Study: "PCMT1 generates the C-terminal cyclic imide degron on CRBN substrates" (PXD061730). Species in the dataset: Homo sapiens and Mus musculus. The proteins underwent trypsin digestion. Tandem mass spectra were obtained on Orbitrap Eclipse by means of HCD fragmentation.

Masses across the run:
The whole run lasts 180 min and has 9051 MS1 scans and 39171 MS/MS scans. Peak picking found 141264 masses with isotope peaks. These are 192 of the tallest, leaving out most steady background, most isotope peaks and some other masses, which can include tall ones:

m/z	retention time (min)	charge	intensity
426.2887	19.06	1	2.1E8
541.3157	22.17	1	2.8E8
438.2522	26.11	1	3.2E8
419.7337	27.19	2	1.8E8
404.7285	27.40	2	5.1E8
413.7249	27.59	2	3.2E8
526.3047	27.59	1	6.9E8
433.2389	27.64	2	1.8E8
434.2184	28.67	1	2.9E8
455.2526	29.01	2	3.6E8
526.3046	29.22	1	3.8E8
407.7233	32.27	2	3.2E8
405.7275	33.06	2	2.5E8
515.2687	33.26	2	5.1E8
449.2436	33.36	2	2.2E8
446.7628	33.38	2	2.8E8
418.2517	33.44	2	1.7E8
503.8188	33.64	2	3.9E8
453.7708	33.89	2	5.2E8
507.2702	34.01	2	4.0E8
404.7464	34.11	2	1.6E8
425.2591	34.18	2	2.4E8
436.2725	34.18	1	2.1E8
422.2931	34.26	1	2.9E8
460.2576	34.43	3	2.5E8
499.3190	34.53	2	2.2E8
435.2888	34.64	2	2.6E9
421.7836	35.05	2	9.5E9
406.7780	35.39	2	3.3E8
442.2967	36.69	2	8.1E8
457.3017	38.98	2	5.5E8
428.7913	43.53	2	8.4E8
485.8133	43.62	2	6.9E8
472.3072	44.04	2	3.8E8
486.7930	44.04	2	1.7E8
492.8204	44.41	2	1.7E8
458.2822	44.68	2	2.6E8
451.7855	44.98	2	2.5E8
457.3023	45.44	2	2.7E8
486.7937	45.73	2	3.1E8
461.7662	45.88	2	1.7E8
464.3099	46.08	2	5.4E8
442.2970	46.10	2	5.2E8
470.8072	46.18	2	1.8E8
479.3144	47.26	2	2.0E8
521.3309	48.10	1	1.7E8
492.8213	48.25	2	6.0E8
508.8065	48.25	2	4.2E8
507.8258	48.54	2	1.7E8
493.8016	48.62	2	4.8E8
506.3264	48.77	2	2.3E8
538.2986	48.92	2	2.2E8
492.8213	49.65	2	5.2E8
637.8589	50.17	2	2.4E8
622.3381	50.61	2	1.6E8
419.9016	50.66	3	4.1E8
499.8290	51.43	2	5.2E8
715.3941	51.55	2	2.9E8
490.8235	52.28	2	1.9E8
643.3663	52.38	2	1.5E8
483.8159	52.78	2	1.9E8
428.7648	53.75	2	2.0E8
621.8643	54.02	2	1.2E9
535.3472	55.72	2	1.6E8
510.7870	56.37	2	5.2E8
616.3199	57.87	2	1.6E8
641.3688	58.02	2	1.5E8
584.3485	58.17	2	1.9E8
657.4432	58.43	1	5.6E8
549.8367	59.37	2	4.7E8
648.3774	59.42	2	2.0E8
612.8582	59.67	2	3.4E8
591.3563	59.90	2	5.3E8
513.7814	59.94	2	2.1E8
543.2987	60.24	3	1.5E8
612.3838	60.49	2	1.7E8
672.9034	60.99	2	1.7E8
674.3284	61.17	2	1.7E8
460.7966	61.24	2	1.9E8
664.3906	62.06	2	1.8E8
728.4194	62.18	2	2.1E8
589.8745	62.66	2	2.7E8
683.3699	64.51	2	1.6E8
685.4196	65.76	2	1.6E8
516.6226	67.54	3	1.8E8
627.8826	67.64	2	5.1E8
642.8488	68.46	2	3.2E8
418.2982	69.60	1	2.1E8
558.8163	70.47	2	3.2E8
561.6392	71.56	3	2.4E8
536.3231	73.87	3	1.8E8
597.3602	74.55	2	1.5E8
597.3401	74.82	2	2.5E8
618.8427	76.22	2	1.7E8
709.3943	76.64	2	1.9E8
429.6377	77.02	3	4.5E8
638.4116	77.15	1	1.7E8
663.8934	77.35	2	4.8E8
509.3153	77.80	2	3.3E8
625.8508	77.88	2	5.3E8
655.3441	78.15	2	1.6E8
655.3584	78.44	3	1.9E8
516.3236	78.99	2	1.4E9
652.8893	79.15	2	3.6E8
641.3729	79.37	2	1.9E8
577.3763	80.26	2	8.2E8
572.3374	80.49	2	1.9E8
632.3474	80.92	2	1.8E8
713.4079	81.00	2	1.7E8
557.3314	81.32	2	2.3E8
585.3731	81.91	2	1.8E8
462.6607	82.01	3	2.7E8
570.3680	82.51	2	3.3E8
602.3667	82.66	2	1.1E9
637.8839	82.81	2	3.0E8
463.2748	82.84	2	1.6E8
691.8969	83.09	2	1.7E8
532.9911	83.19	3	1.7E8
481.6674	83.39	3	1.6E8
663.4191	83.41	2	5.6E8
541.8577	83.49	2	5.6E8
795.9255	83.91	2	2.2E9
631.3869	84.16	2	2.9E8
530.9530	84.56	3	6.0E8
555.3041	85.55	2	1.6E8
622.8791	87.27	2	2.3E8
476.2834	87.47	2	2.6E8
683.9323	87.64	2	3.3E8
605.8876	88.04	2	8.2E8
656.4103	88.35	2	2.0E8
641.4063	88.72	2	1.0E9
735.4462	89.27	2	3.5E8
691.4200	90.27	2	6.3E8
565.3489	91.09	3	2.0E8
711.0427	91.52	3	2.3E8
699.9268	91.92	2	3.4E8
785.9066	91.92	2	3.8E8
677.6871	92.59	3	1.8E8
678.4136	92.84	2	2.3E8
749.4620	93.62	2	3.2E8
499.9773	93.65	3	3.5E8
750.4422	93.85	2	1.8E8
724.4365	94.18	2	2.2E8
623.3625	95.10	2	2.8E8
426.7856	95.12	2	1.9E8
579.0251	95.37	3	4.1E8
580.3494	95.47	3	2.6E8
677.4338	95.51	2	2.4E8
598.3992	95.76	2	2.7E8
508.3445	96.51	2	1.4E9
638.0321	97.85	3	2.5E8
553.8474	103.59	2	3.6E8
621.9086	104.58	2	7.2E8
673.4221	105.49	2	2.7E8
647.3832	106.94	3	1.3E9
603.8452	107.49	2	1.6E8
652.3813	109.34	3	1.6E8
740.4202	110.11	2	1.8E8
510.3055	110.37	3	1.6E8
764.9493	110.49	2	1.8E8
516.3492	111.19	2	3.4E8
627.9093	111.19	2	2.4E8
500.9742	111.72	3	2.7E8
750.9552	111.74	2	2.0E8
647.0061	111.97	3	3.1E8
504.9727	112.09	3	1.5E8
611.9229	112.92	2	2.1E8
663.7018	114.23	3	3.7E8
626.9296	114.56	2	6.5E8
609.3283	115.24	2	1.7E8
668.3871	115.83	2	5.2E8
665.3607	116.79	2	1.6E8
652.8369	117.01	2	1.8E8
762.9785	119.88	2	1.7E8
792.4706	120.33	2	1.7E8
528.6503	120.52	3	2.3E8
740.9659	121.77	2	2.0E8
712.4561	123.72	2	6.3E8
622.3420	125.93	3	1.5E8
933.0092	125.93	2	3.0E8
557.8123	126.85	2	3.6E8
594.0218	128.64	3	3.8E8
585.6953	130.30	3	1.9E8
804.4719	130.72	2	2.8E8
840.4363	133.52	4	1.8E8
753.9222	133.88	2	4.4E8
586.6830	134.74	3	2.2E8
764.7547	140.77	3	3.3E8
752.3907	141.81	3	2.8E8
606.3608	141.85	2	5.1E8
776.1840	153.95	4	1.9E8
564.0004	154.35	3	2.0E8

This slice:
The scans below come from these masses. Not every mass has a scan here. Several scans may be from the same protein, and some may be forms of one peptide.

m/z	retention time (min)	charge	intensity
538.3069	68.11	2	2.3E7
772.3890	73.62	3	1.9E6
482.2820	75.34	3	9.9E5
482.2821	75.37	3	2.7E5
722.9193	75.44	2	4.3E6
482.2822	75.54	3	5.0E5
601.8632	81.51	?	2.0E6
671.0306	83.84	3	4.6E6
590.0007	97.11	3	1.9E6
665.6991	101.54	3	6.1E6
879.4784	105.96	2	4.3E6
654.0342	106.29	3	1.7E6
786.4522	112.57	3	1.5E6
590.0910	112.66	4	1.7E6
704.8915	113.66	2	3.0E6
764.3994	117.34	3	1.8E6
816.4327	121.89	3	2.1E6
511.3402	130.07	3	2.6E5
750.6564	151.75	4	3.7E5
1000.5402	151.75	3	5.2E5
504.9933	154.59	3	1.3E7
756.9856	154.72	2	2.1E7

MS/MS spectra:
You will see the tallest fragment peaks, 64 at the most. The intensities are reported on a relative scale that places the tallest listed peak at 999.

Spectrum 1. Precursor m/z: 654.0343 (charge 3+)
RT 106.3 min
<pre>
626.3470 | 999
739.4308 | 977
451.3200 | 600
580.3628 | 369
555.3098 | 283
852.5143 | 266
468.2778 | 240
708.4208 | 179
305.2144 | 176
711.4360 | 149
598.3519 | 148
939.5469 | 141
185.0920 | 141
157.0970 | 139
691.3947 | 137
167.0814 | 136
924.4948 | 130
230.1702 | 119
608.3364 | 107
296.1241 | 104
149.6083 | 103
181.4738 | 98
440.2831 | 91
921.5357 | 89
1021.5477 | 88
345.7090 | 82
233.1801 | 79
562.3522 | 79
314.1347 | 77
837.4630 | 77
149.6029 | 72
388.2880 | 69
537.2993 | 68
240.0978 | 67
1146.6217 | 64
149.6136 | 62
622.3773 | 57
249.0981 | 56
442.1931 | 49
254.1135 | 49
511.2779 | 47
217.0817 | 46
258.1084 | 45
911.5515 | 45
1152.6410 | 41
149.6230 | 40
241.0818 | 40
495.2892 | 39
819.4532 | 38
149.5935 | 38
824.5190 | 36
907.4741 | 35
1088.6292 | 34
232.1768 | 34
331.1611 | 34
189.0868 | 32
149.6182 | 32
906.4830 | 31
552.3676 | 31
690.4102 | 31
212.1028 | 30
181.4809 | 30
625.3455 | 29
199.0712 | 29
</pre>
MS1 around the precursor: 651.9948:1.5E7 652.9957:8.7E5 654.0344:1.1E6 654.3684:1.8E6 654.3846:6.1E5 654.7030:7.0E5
Hits: {"[TMTpro]-YSALLSPSEQEK[TMTpro]": "secure, 99%"}
Fragment matches:
int(SP-CO) 157.0970
int(SP-H2O) 167.0814
int(SP) 185.0920
int(SE-CO) 189.0868
int(SE-H2O) 199.0712
int(SE) 217.0817
int(EQ-H2O) 240.0978
int(EQ) 258.1084
int(PSE-H2O) 296.1241
intact tag 305.2144
int(PSE) 314.1347
y3-H2O++ 345.7090
a1 440.2831
int(PSEQ) 442.1931
y1 451.3200
b1 468.2778
y6++ 511.2779
b2-H2O 537.2993
b2 555.3098
y2-H2O 562.3522
y2 580.3628
a3 598.3519
b3-H2O 608.3364
b3 626.3470
y3-H2O 690.4102
y3-NH3 691.3947
y3 708.4208
a4 711.4360
b4 739.4308
y4-H2O 819.4532
a5 824.5190
y4 837.4630
b5 852.5143
y5-H2O 906.4830
y5-NH3 907.4741
a6 911.5515
b6-H2O 921.5357
y5 924.4948
b6 939.5469
y6 1021.5477

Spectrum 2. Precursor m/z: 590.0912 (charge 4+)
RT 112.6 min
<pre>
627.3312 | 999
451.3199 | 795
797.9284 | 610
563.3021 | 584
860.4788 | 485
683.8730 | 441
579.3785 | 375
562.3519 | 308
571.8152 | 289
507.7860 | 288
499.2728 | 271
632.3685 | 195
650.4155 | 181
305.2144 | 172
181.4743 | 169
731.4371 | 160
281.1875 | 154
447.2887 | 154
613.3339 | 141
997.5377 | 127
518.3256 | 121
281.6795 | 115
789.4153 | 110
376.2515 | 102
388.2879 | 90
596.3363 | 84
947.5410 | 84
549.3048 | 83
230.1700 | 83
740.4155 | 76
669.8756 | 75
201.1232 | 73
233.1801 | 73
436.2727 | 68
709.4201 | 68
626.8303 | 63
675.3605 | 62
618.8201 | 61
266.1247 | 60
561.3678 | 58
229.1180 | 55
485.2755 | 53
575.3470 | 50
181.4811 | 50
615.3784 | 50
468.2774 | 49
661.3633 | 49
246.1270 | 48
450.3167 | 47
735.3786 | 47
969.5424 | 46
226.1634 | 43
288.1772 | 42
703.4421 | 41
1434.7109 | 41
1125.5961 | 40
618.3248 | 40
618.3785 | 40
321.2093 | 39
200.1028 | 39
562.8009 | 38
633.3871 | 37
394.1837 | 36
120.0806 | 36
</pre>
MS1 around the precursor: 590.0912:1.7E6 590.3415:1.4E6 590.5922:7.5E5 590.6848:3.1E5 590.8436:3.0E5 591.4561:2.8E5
Hits: {"[TMTpro]-AAAGGVEHQQLLDLAQK[TMTpro]": "secure, 99%"}
Fragment matches:
int(AQ) 200.1028
int(VE-CO) 201.1232
y1++ 226.1634
int(VE) 229.1180
int(HQ) 266.1247
y2-NH3++ 281.6795
intact tag 305.2144
b1 376.2515
int(HQQ) 394.1837
b2 447.2887
y1 451.3199
b8++ 499.2728
b3 518.3256
y2-H2O 561.3678
y2-NH3 562.3519
b9++ 563.3021
b4 575.3470
y2 579.3785
b10-H2O++ 618.3248
b10-NH3++ 618.8201
b10++ 627.3312
b5 632.3685
y3-NH3 633.3871
y3 650.4155
b11-NH3++ 675.3605
b11++ 683.8730
a6 703.4421
b6 731.4371
b12++ 740.4155
b13-NH3++ 789.4153
b13++ 797.9284
b7 860.4788
a8 969.5424
b8 997.5377
b9 1125.5961

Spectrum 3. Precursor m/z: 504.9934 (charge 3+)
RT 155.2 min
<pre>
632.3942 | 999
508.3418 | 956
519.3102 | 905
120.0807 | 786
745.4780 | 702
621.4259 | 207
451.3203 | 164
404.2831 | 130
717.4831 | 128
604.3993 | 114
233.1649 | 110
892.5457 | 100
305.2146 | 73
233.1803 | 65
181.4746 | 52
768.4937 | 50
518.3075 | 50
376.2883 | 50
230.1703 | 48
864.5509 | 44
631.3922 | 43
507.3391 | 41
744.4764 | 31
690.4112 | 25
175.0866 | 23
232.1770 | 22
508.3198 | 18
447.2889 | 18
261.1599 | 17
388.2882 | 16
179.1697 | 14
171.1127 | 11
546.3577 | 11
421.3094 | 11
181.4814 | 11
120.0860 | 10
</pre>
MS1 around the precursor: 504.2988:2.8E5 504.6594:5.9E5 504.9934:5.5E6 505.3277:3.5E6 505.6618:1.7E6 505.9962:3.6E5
Hits: {"[TMTpro]-VDLLFLGK[TMTpro]": "secure, 99%"}
Fragment matches:
Imm-F 120.0807
int(LG) 171.1127
int(LF-CO) 233.1649
int(LF) 261.1599
intact tag 305.2146
a1 376.2883
b1 404.2831
y1 451.3203
y2 508.3418
b2 519.3102
a3 604.3993
y3 621.4259
b3 632.3942
a4 717.4831
b4 745.4780
y4 768.4937
y5-NH3 864.5509
b5 892.5457

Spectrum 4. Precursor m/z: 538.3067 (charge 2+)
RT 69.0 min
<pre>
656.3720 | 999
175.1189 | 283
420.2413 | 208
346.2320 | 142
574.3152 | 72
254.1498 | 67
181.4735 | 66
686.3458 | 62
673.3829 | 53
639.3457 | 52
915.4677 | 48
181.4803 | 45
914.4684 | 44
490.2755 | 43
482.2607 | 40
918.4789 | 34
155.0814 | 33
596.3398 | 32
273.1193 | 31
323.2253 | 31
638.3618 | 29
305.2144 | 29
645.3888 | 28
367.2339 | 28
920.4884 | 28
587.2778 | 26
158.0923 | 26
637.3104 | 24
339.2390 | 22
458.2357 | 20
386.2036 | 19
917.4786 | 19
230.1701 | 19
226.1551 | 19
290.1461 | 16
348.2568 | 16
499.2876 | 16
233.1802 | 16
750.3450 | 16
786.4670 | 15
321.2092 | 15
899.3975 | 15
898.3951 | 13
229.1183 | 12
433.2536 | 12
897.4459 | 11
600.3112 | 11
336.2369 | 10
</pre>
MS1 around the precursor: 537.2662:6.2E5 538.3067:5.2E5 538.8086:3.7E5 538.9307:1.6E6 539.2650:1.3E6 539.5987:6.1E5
Hits: {"[TMTpro]-DPGVLDR": "secure, 99%"}
Fragment matches:
int(PG) 155.0814
y1-NH3 158.0923
y1 175.1189
int(LD) 229.1183
int(PGV) 254.1498
y2-NH3 273.1193
y2 290.1461
intact tag 305.2144
int(PGVL) 367.2339
y3-NH3 386.2036
b1 420.2413
int(PGVLD) 482.2607
b2-H2O 499.2876
b3 574.3152
y6-H2O 638.3618
y6-NH3 639.3457
a4 645.3888
y6 656.3720
b4 673.3829
b5 786.4670

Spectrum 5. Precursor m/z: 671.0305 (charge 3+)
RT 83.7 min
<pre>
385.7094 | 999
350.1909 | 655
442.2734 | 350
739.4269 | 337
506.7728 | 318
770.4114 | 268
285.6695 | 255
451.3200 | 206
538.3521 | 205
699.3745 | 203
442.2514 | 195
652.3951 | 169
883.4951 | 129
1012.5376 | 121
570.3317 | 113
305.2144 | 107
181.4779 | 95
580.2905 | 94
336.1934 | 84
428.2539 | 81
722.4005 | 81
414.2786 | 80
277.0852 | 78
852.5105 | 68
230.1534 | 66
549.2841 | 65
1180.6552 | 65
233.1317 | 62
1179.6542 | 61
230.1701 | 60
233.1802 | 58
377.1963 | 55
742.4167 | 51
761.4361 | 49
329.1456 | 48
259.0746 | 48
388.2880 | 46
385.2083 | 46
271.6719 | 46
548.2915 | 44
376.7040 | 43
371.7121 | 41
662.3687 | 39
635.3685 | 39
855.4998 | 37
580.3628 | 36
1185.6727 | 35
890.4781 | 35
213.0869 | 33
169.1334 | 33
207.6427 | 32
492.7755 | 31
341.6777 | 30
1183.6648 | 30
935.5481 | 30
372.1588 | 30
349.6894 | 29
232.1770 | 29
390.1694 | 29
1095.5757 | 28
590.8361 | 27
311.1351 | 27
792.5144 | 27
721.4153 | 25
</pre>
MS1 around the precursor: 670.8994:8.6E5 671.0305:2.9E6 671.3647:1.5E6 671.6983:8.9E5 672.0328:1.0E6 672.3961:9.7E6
Hits: {"[TMTpro]-HQEALEM[Oxidation]ISNSK[TMTpro]": "secure, 99%"}
Fragment matches:
int(EM[Oxidation]-H2O) 259.0746
int(EM[Oxidation]) 277.0852
b2++ 285.6695
intact tag 305.2144
int(QEA-H2O) 311.1351
int(QEA) 329.1456
b3-NH3++ 341.6777
b3++ 350.1909
int(LEM[Oxidation]-H2O) 372.1588
b4-H2O++ 376.7040
b4-NH3++ 377.1963
b4++ 385.7094
int(LEM[Oxidation]) 390.1694
a1 414.2786
b5++ 442.2514
b1 442.2734
y1 451.3200
b6++ 506.7728
y2 538.3521
b2 570.3317
b7++ 580.2905
y3-NH3 635.3685
y3 652.3951
b3 699.3745
y4-H2O 721.4153
y4-NH3 722.4005
y4 739.4269
a4 742.4167
b4 770.4114
y5 852.5105
a5 855.4998
b5 883.4951
y6-CH4SO 935.5481
b6 1012.5376
b7-CH4SO 1095.5757

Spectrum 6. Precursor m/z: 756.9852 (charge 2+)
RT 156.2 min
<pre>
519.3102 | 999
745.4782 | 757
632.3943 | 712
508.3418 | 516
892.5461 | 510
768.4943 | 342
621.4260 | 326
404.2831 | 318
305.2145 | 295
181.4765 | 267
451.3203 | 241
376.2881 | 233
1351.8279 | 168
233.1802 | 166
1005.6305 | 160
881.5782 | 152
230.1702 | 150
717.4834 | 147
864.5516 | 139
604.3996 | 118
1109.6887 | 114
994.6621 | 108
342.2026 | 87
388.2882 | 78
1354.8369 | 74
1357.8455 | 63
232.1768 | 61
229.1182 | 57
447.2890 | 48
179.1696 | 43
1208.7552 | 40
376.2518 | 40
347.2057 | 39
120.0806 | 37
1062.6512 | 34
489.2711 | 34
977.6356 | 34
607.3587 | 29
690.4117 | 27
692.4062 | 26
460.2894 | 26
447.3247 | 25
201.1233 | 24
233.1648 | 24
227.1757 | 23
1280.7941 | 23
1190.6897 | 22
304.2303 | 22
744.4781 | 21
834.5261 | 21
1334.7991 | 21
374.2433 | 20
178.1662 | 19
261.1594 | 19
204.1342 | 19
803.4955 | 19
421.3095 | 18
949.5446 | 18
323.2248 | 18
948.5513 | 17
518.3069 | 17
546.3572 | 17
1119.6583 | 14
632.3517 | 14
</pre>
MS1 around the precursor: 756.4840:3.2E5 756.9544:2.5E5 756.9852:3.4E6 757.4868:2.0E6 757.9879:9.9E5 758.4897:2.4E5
Same neutral mass as scan 3, in a different charge state. Shared peaks include scan 3's b2, b3, b4, b5, y1, y2, y3 and y4.
Hits: {"[TMTpro]-VDLLFLGK[TMTpro]": "secure, 99%"}
Fragment matches:
Imm-F 120.0806
int(DL-CO) 201.1233
int(LL) 227.1757
int(DL) 229.1182
int(LF-CO) 233.1648
int(LF) 261.1594
intact tag 305.2145
int(DLL) 342.2026
int(LLF) 374.2433
a1 376.2881
b1 404.2831
y1 451.3203
int(DLLF) 489.2711
y2 508.3418
b2 519.3102
a3 604.3996
y3 621.4260
b3 632.3943
a4 717.4834
b4 745.4782
y4 768.4943
y5-NH3 864.5516
y5 881.5782
b5 892.5461
y6-NH3 977.6356
y6 994.6621
b6 1005.6305
b7 1062.6512
y7 1109.6887

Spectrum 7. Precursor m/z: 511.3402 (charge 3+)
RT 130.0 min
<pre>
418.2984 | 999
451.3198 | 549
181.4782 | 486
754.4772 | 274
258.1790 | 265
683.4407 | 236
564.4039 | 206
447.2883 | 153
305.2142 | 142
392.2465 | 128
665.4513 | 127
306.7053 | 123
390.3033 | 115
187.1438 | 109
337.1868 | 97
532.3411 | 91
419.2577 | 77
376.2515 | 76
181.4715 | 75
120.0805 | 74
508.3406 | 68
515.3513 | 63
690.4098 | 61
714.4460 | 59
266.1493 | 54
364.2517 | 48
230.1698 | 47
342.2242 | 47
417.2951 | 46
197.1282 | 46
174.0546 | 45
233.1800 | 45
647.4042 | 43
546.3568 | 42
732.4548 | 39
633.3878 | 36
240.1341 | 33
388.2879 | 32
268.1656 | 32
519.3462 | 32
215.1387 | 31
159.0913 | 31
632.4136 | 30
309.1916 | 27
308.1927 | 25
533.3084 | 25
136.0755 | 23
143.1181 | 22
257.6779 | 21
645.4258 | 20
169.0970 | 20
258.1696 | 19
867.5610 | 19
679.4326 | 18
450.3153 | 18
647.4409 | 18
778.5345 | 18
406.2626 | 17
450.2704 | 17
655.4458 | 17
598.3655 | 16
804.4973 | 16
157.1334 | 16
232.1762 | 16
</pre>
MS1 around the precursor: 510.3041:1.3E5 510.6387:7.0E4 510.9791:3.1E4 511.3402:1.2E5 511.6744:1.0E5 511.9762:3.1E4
Hits: {"[TMTpro]-LPPAALTLK[TMTpro]": "secure, 99%"}
Fragment matches:
int(PA) 169.0970
int(LT-CO) 187.1438
int(LT-H2O) 197.1282
int(LT) 215.1387
int(PAA) 240.1341
int(PPA) 266.1493
intact tag 305.2142
int(PPAA) 337.1868
a1 390.3033
b1 418.2984
int(PPAAL) 450.2704
y1 451.3198
b2 515.3513
y2 564.4039
y3-H2O 647.4409
a4 655.4458
y3 665.4513
b4 683.4407
b5 754.4772
y4 778.5345
b6 867.5610

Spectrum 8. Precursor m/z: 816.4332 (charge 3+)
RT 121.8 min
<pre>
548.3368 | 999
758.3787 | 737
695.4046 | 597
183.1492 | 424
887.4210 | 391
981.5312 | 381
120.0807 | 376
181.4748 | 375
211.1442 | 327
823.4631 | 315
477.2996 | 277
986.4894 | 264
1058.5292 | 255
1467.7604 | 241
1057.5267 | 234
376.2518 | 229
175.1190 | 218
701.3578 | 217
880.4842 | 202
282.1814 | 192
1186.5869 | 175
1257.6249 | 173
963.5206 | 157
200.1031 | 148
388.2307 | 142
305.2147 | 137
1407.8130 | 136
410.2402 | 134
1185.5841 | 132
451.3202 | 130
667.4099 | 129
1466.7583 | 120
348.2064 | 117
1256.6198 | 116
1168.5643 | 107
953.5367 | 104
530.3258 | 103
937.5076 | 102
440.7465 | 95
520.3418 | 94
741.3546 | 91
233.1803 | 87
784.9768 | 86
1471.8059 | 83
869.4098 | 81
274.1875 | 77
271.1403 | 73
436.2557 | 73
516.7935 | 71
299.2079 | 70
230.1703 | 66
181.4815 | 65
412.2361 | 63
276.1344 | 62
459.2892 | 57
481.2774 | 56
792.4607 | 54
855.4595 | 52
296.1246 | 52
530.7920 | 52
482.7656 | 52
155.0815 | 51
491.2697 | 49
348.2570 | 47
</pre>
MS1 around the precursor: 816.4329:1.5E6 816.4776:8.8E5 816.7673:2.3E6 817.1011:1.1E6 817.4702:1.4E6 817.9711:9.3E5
Hits: {"[TMTpro]-ATAFQGTPLAQAVEGPSENVR": "secure, 99%"}
Fragment matches:
Imm-F 120.0807
int(GP) 155.0815
y1 175.1190
int(PL-CO) 183.1492
int(AQ) 200.1031
int(PL) 211.1442
int(AQA) 271.1403
y2 274.1875
int(FQ) 276.1344
int(PLA) 282.1814
intact tag 305.2147
a1 348.2570
b1 376.2518
y3 388.2307
int(PLAQ) 410.2402
b2-H2O 459.2892
b2 477.2996
int(PLAQA) 481.2774
a3 520.3418
b3-H2O 530.3258
b3 548.3368
a4 667.4099
b4 695.4046
y6 701.3578
y7-NH3 741.3546
y7 758.3787
b5 823.4631
y8-H2O 869.4098
b6 880.4842
y8 887.4210
a7 953.5367
b7-H2O 963.5206
b7 981.5312
y9 986.4894
y10 1057.5267
y10 13C 1058.5292
y11-NH3 1168.5643
y11 1185.5841
y11 13C 1186.5869
y12 1256.6198
y12 13C 1257.6249
y14 1466.7583

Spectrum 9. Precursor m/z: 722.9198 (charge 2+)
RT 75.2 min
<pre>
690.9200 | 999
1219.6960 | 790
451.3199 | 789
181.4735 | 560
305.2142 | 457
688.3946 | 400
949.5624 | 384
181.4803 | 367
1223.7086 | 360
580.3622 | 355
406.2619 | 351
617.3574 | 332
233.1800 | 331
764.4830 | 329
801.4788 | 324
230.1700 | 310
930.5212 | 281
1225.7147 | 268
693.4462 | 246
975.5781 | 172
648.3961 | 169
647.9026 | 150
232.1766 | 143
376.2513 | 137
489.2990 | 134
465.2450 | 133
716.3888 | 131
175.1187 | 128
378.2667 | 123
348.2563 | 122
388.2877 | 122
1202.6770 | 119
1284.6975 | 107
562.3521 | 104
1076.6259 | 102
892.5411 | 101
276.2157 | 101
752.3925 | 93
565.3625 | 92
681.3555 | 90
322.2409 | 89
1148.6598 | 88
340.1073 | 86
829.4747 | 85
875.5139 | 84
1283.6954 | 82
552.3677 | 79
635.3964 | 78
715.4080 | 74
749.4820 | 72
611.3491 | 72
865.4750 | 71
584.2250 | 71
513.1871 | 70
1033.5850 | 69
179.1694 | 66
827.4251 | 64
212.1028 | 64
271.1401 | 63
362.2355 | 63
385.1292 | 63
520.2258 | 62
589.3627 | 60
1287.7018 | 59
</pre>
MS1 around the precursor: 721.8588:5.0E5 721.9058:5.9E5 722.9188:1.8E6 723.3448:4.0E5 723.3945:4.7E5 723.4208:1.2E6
Hits: {"[TMTpro]-TM[Oxidation]QALEK[TMTpro]": "secure, 99%"}
Fragment matches:
intact tag 305.2142
a1 378.2667
b1 406.2619
y1 451.3199
b2-CH4SO 489.2990
y2-H2O 562.3521
y2 580.3622
b3-CH4SO 617.3574
b3 681.3555
b4-CH4SO 688.3946
precursor-CH4SO++ 690.9200
y3 693.4462
b4 752.3925
y4 764.4830
b5-CH4SO 801.4788
b5 865.4750
y5-NH3 875.5139
y5 892.5411
b6-CH4SO 930.5212
y6-CH4SO 975.5781

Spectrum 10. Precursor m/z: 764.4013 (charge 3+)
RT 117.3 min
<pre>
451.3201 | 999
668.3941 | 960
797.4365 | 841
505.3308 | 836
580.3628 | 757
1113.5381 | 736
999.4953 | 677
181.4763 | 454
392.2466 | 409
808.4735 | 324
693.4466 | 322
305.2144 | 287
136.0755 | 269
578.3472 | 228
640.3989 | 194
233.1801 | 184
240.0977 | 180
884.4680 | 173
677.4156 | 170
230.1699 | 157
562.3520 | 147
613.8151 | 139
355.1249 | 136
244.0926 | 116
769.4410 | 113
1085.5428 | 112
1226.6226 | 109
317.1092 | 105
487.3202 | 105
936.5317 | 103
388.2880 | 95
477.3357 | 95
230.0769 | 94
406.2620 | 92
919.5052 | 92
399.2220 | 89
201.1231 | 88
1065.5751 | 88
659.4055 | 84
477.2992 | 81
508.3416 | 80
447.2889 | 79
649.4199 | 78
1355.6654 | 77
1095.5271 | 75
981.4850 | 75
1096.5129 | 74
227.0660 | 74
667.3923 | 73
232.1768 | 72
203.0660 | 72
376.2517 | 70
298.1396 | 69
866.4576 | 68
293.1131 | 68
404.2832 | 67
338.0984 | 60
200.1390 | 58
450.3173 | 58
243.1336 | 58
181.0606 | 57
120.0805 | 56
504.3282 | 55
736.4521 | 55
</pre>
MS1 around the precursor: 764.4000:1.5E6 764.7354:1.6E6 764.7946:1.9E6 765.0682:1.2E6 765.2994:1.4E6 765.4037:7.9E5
Hits: {"[TMTpro]-SLYESDNLEQDLEK[TMTpro]": "secure, 99%"}
Fragment matches:
Imm-Y 136.0755
int(SD) 203.0660
int(DN) 230.0769
int(LE) 243.1336
int(QD) 244.0926
int(YE) 293.1131
intact tag 305.2144
int(SDN) 317.1092
b1 392.2466
y1 451.3201
a2 477.3357
b2-H2O 487.3202
b2 505.3308
y2-H2O 562.3520
y2 580.3628
a3 640.3989
b3 668.3941
y3 693.4466
a4 769.4410
b4 797.4365
y4 808.4735
b5-H2O 866.4576
b5 884.4680
y5-NH3 919.5052
y5 936.5317
b6-H2O 981.4850
b6 999.4953
y6 1065.5751
a7 1085.5428
b7-H2O 1095.5271
b7-NH3 1096.5129
b7 1113.5381
b8 1226.6226
b9 1355.6654

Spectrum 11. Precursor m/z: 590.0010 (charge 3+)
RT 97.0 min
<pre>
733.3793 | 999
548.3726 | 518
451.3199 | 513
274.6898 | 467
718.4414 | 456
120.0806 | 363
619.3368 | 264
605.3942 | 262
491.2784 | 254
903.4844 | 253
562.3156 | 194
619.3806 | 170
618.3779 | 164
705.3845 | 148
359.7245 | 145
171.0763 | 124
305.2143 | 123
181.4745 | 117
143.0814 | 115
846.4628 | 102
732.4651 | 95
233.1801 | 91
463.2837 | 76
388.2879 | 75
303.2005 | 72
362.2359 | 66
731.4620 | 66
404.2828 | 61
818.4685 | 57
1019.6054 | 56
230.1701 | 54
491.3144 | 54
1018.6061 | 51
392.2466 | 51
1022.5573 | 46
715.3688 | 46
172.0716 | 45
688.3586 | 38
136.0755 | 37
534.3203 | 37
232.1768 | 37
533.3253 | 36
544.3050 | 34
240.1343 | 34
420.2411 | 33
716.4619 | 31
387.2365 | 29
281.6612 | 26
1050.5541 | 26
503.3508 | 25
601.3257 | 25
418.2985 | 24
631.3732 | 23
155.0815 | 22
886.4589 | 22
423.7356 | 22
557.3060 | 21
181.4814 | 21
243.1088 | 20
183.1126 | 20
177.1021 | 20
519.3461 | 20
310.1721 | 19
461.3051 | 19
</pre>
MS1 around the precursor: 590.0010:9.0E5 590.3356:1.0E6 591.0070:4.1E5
Hits: {"[TMTpro]-GEAGNIGFP[Oxidation]GPK[TMTpro]": "probable, 90%"}
Fragment matches:
Imm-F 120.0806
int(P[Oxidation]G-CO) 143.0814
int(GP) 155.0815
int(P[Oxidation]G) 171.0763
int(GN) 172.0716
int(AGN) 243.1088
y2++ 274.6898
y3++ 303.2005
intact tag 305.2143
y4++ 359.7245
b1 362.2359
y1 451.3199
a2 463.2837
b2 491.2784
a3 534.3203
b3-H2O 544.3050
y2 548.3726
b3 562.3156
b4-H2O 601.3257
y3 605.3942
b4 619.3368
a5 705.3845
b5-H2O 715.3688
y4 718.4414
b5 733.3793
a6 818.4685
b6 846.4628
b7-NH3 886.4589
b7 903.4844
a8 1022.5573
b8 1050.5541

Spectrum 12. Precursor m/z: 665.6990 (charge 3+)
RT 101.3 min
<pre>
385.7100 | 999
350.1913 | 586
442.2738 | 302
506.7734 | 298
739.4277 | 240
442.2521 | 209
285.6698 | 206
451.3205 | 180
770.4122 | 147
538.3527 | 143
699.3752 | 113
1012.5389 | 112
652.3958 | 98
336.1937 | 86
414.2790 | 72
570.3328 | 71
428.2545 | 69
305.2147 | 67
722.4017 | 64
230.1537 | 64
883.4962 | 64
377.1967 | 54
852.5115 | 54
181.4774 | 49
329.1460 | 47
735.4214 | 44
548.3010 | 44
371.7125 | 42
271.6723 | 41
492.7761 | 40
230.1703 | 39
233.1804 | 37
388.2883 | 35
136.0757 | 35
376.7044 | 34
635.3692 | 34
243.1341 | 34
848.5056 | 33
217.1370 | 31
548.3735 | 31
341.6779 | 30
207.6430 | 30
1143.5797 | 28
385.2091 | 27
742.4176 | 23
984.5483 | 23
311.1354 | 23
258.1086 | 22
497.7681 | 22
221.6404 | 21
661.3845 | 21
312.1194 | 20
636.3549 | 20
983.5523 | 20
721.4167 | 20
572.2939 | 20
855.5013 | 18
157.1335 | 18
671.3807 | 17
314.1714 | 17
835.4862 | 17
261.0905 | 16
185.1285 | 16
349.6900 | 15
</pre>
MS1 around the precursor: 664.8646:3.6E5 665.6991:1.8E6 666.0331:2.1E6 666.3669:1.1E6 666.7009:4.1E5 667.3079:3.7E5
Compared with scan 5, this peptide measures about 15.99 Da lighter. The peaks in common include that scan's b5++, b6, b6++, y1, y2, y3, y4 and y5. Moved by the same mass, divided by the ion's charge: that scan's b7++ to 572.2939.
Hits: {"[TMTpro]-HQEALEMISNSK[TMTpro]": "secure, 99%"}
Fragment matches:
int(AL-CO) 157.1335
int(AL) 185.1285
b1++ 221.6404
int(LE) 243.1341
int(QE) 258.1086
int(EM) 261.0905
b2++ 285.6698
intact tag 305.2147
int(QEA-H2O) 311.1354
int(EAL) 314.1714
int(QEA) 329.1460
b3-NH3++ 341.6779
b3++ 350.1913
b4-H2O++ 376.7044
b4-NH3++ 377.1967
b4++ 385.7100
a1 414.2790
b5++ 442.2521
b1 442.2738
y1 451.3205
b6-H2O++ 497.7681
b6++ 506.7734
y2 538.3527
b2 570.3328
b7++ 572.2939
y3-NH3 635.3692
y3 652.3958
a3 671.3807
b3 699.3752
y4-H2O 721.4167
y4-NH3 722.4017
y4 739.4277
a4 742.4176
b4 770.4122
y5-NH3 835.4862
y5 852.5115
a5 855.5013
b5 883.4962
y6 983.5523
a6 984.5483
b6 1012.5389
b7 1143.5797

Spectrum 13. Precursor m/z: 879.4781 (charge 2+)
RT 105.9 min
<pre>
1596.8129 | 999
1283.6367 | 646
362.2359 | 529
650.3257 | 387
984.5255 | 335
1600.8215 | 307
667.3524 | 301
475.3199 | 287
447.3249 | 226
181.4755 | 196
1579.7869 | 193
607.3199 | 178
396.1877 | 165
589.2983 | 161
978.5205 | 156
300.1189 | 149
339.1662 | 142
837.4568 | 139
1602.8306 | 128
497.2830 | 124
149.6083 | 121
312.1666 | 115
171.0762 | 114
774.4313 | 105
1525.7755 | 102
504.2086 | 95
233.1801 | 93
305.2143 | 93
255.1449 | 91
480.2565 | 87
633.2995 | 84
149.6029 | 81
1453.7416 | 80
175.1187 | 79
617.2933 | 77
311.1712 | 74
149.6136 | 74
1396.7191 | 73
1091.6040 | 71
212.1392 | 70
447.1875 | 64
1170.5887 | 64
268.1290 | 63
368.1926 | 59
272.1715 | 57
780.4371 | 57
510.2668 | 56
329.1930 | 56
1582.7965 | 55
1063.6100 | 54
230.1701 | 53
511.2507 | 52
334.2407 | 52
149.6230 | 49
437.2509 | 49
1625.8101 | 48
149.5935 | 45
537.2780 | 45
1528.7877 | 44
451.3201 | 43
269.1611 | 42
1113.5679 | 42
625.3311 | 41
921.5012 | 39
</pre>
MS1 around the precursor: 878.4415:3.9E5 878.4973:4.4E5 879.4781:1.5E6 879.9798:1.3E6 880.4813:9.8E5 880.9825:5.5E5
Hits: {"[TMTpro]-GLP[Oxidation]GEFGLP[Oxidation]GPAGPR": "favoured, 75%"}
Fragment matches:
int(P[Oxidation]G) 171.0762
y1 175.1187
y2-NH3 255.1449
int(P[Oxidation]GP) 268.1290
y2 272.1715
int(P[Oxidation]GE) 300.1189
intact tag 305.2143
y3-NH3 312.1666
y3 329.1930
a1 334.2407
int(P[Oxidation]GPA) 339.1662
b1 362.2359
int(P[Oxidation]GPAG) 396.1877
int(P[Oxidation]GEF) 447.1875
a2 447.3249
b2 475.3199
y5-NH3 480.2565
y5 497.2830
int(P[Oxidation]GEFG) 504.2086
y6-NH3 537.2780
int(P[Oxidation]GEFGL) 617.2933
y7-NH3 650.3257
y7 667.3524
b5 774.4313
y8 780.4371
y9 837.4568
b6 921.5012
b7 978.5205
y10 984.5255
a8 1063.6100
b8 1091.6040
y11 1113.5679
y12 1170.5887
y13 1283.6367
y14 1396.7191

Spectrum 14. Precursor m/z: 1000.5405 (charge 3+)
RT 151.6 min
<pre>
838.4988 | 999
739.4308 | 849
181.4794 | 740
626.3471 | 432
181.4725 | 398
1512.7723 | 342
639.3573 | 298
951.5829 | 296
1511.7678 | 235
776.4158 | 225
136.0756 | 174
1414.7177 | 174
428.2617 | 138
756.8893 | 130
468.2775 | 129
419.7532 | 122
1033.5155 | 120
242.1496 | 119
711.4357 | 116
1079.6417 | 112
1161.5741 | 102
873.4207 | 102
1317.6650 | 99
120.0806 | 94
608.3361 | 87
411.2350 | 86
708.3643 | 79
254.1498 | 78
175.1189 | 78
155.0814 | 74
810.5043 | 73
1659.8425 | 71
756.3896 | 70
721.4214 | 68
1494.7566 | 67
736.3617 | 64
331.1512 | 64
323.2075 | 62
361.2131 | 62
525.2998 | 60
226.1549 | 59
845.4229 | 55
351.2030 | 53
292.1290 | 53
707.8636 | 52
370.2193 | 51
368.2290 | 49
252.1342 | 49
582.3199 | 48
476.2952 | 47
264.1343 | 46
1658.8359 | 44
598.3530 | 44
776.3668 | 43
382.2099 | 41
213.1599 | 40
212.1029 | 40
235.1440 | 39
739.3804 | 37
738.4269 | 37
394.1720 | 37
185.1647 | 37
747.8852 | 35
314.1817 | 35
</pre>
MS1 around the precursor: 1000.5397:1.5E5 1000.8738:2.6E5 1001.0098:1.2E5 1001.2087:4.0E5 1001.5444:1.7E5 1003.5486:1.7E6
Hits: {"[TMTpro]-YGTIVIQYVFPPGVQGAEHPNPGVR": "secure, 99%"}
Fragment matches:
Imm-F 120.0806
Imm-Y 136.0756
int(PG) 155.0814
y1 175.1189
int(IV-CO) 185.1647
int(PN) 212.1029
int(IV) 213.1599
int(IQ) 242.1496
int(PPG) 252.1342
int(PGV) 254.1498
int(QY-CO) 264.1343
int(QY) 292.1290
y3-NH3 314.1817
int(PPGV) 351.2030
int(PGVQ) 382.2099
y4-NH3 411.2350
y4 428.2617
b1 468.2775
b2 525.2998
a3 598.3530
b3-H2O 608.3361
b3 626.3471
y6 639.3573
y14++ 707.8636
y14++ 13C 708.3643
a4 711.4357
b4-H2O 721.4214
b4 739.4308
y15++ 756.3896
y7 776.4158
a5 810.5043
b5 838.4988
b6 951.5829
y10 1033.5155
b7 1079.6417
y11 1161.5741
y13 1317.6650
y14 1414.7177
y15-NH3 1494.7566
y15 1511.7678
y15 13C 1512.7723
y16 1658.8359
y16 13C 1659.8425

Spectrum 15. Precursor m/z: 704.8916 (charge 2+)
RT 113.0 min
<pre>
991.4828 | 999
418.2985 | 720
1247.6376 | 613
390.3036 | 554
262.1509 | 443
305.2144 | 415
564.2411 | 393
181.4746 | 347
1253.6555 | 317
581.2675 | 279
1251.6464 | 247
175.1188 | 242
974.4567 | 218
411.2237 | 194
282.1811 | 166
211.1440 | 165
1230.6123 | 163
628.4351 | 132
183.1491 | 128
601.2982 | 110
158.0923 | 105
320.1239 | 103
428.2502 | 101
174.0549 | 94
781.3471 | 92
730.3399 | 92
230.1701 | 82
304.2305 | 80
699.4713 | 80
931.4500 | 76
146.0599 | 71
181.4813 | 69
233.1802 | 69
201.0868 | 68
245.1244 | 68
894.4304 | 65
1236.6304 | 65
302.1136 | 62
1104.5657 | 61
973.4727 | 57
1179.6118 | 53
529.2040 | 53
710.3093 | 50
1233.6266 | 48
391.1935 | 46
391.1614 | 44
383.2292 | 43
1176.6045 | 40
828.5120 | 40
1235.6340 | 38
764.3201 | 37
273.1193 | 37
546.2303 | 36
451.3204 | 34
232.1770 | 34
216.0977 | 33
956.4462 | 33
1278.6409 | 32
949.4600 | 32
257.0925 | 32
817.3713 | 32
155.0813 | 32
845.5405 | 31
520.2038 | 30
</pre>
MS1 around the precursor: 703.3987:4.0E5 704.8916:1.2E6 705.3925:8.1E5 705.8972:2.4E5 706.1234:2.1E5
Hits: {"[TMTpro]-IPLAEW[Trp->Kynurenin]ESR": "probable, 90%"}
Fragment matches:
y1-NH3 158.0923
y1 175.1188
int(PL-CO) 183.1491
int(AE) 201.0868
int(PL) 211.1440
y2-NH3 245.1244
y2 262.1509
int(PLA) 282.1811
int(EW[Trp->Kynurenin]-H2O) 302.1136
intact tag 305.2144
int(EW[Trp->Kynurenin]) 320.1239
a1 390.3036
int(AEW[Trp->Kynurenin]) 391.1614
y3 391.1935
int(PLAE) 411.2237
b1 418.2985
int(AEW[Trp->Kynurenin]E) 520.2038
y4-NH3 564.2411
y4 581.2675
int(PLAEW[Trp->Kynurenin]) 601.2982
b3 628.4351
b4 699.4713
y5 710.3093
int(PLAEW[Trp->Kynurenin]E) 730.3399
y6-NH3 764.3201
y6 781.3471
b5 828.5120
y7 894.4304
y8-H2O 973.4727
y8-NH3 974.4567
y8 991.4828

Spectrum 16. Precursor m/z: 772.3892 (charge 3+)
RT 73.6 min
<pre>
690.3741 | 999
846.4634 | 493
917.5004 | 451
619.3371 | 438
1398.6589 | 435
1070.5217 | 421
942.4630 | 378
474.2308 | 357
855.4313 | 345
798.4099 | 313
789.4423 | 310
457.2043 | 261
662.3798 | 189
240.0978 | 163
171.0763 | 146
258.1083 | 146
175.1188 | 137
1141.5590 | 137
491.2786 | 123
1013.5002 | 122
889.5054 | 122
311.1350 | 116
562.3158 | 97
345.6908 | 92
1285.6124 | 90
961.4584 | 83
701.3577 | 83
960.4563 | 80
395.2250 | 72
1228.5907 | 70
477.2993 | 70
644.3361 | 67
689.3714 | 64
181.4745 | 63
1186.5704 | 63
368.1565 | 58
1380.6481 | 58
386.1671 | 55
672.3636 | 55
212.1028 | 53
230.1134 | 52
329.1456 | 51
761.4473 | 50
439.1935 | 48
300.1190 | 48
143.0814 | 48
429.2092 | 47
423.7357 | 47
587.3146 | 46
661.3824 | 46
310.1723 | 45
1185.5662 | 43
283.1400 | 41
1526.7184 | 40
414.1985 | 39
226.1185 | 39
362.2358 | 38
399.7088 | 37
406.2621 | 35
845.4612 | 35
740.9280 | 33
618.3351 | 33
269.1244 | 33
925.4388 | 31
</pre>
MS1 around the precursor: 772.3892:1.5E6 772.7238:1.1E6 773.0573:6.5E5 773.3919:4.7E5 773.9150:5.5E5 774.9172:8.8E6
Hits: {"[TMTpro]-GEAGAVGAP[Oxidation]GSAGASGPGGLP[Oxidation]GER": "favoured, 75%"}
Fragment matches:
int(P[Oxidation]G-CO) 143.0814
int(P[Oxidation]G) 171.0763
y1 175.1188
int(GPG) 212.1028
int(EAG-H2O) 240.0978
int(EAG) 258.1083
int(GPGG) 269.1244
int(P[Oxidation]GE) 300.1190
int(EAGA) 329.1456
b1 362.2358
int(P[Oxidation]GSAG) 386.1671
y8++ 399.7088
y4-NH3 457.2043
y4 474.2308
b2 491.2786
b3 562.3158
y5 587.3146
b4 619.3371
y6 644.3361
a5 662.3798
b5-H2O 672.3636
b5 690.3741
y7 701.3577
a6 761.4473
b6 789.4423
y8 798.4099
b7 846.4634
y9 855.4313
a8 889.5054
b8 917.5004
y10-NH3 925.4388
y10 942.4630
y11 1013.5002
y12 1070.5217
y13 1141.5590
y14 1228.5907
y15 1285.6124
y16-H2O 1380.6481
y16 1398.6589
y18 1526.7184

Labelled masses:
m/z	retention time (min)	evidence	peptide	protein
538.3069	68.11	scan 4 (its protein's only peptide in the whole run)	[TMTpro]-DPGVLDR	S100a11 (rests on one peptide)
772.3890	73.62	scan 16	[TMTpro]-GEAGAVGAP[Oxidation]GSAGASGPGGLP[Oxidation]GER (uncertain)	Col1a2, if the peptide is right
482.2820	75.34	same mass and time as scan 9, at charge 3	[TMTpro]-TM[Oxidation]QALEK[TMTpro]	Vps28 (or a close relative)
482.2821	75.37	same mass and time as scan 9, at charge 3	[TMTpro]-TM[Oxidation]QALEK[TMTpro]	Vps28 (or a close relative)
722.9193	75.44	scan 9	[TMTpro]-TM[Oxidation]QALEK[TMTpro]	Vps28 (or a close relative)
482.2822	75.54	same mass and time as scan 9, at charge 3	[TMTpro]-TM[Oxidation]QALEK[TMTpro]	Vps28 (or a close relative)
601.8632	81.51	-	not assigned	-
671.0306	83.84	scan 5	[TMTpro]-HQEALEM[Oxidation]ISNSK[TMTpro]	Scrn3
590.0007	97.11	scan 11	[TMTpro]-GEAGNIGFP[Oxidation]GPK[TMTpro]	Col1a2
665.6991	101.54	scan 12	[TMTpro]-HQEALEMISNSK[TMTpro]	Scrn3
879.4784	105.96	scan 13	[TMTpro]-GLP[Oxidation]GEFGLP[Oxidation]GPAGPR (uncertain)	Col1a2, if the peptide is right
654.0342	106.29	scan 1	[TMTpro]-YSALLSPSEQEK[TMTpro]	Acap2
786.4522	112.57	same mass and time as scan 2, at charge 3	[TMTpro]-AAAGGVEHQQLLDLAQK[TMTpro]	Uqcrc1
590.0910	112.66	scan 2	[TMTpro]-AAAGGVEHQQLLDLAQK[TMTpro]	Uqcrc1
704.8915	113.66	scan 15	[TMTpro]-IPLAEW[Trp->Kynurenin]ESR	Uqcrc1
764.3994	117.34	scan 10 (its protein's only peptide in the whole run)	[TMTpro]-SLYESDNLEQDLEK[TMTpro]	Ace (rests on one peptide)
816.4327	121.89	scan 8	[TMTpro]-ATAFQGTPLAQAVEGPSENVR	Uqcrc1
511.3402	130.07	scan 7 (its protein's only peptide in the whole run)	[TMTpro]-LPPAALTLK[TMTpro]	Lyrm2 (rests on one peptide)
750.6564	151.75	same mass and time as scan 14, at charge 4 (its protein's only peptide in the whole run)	[TMTpro]-YGTIVIQYVFPPGVQGAEHPNPGVR	Dtx3 (rests on one peptide)
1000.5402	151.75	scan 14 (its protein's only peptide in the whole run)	[TMTpro]-YGTIVIQYVFPPGVQGAEHPNPGVR	Dtx3 (rests on one peptide)
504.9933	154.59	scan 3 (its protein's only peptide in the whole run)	[TMTpro]-VDLLFLGK[TMTpro]	Etfb (rests on one peptide)
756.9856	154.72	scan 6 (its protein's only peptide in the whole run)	[TMTpro]-VDLLFLGK[TMTpro]	Etfb (rests on one peptide)

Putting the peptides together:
- Scans 2, 8 and 15: 3 peptides of Cytochrome b-c1 complex subunit 1, mitochondrial (Uqcrc1, Q9CZ13). These scans cover residues 189-209, 232-248 and 424-432 of its 480 residues.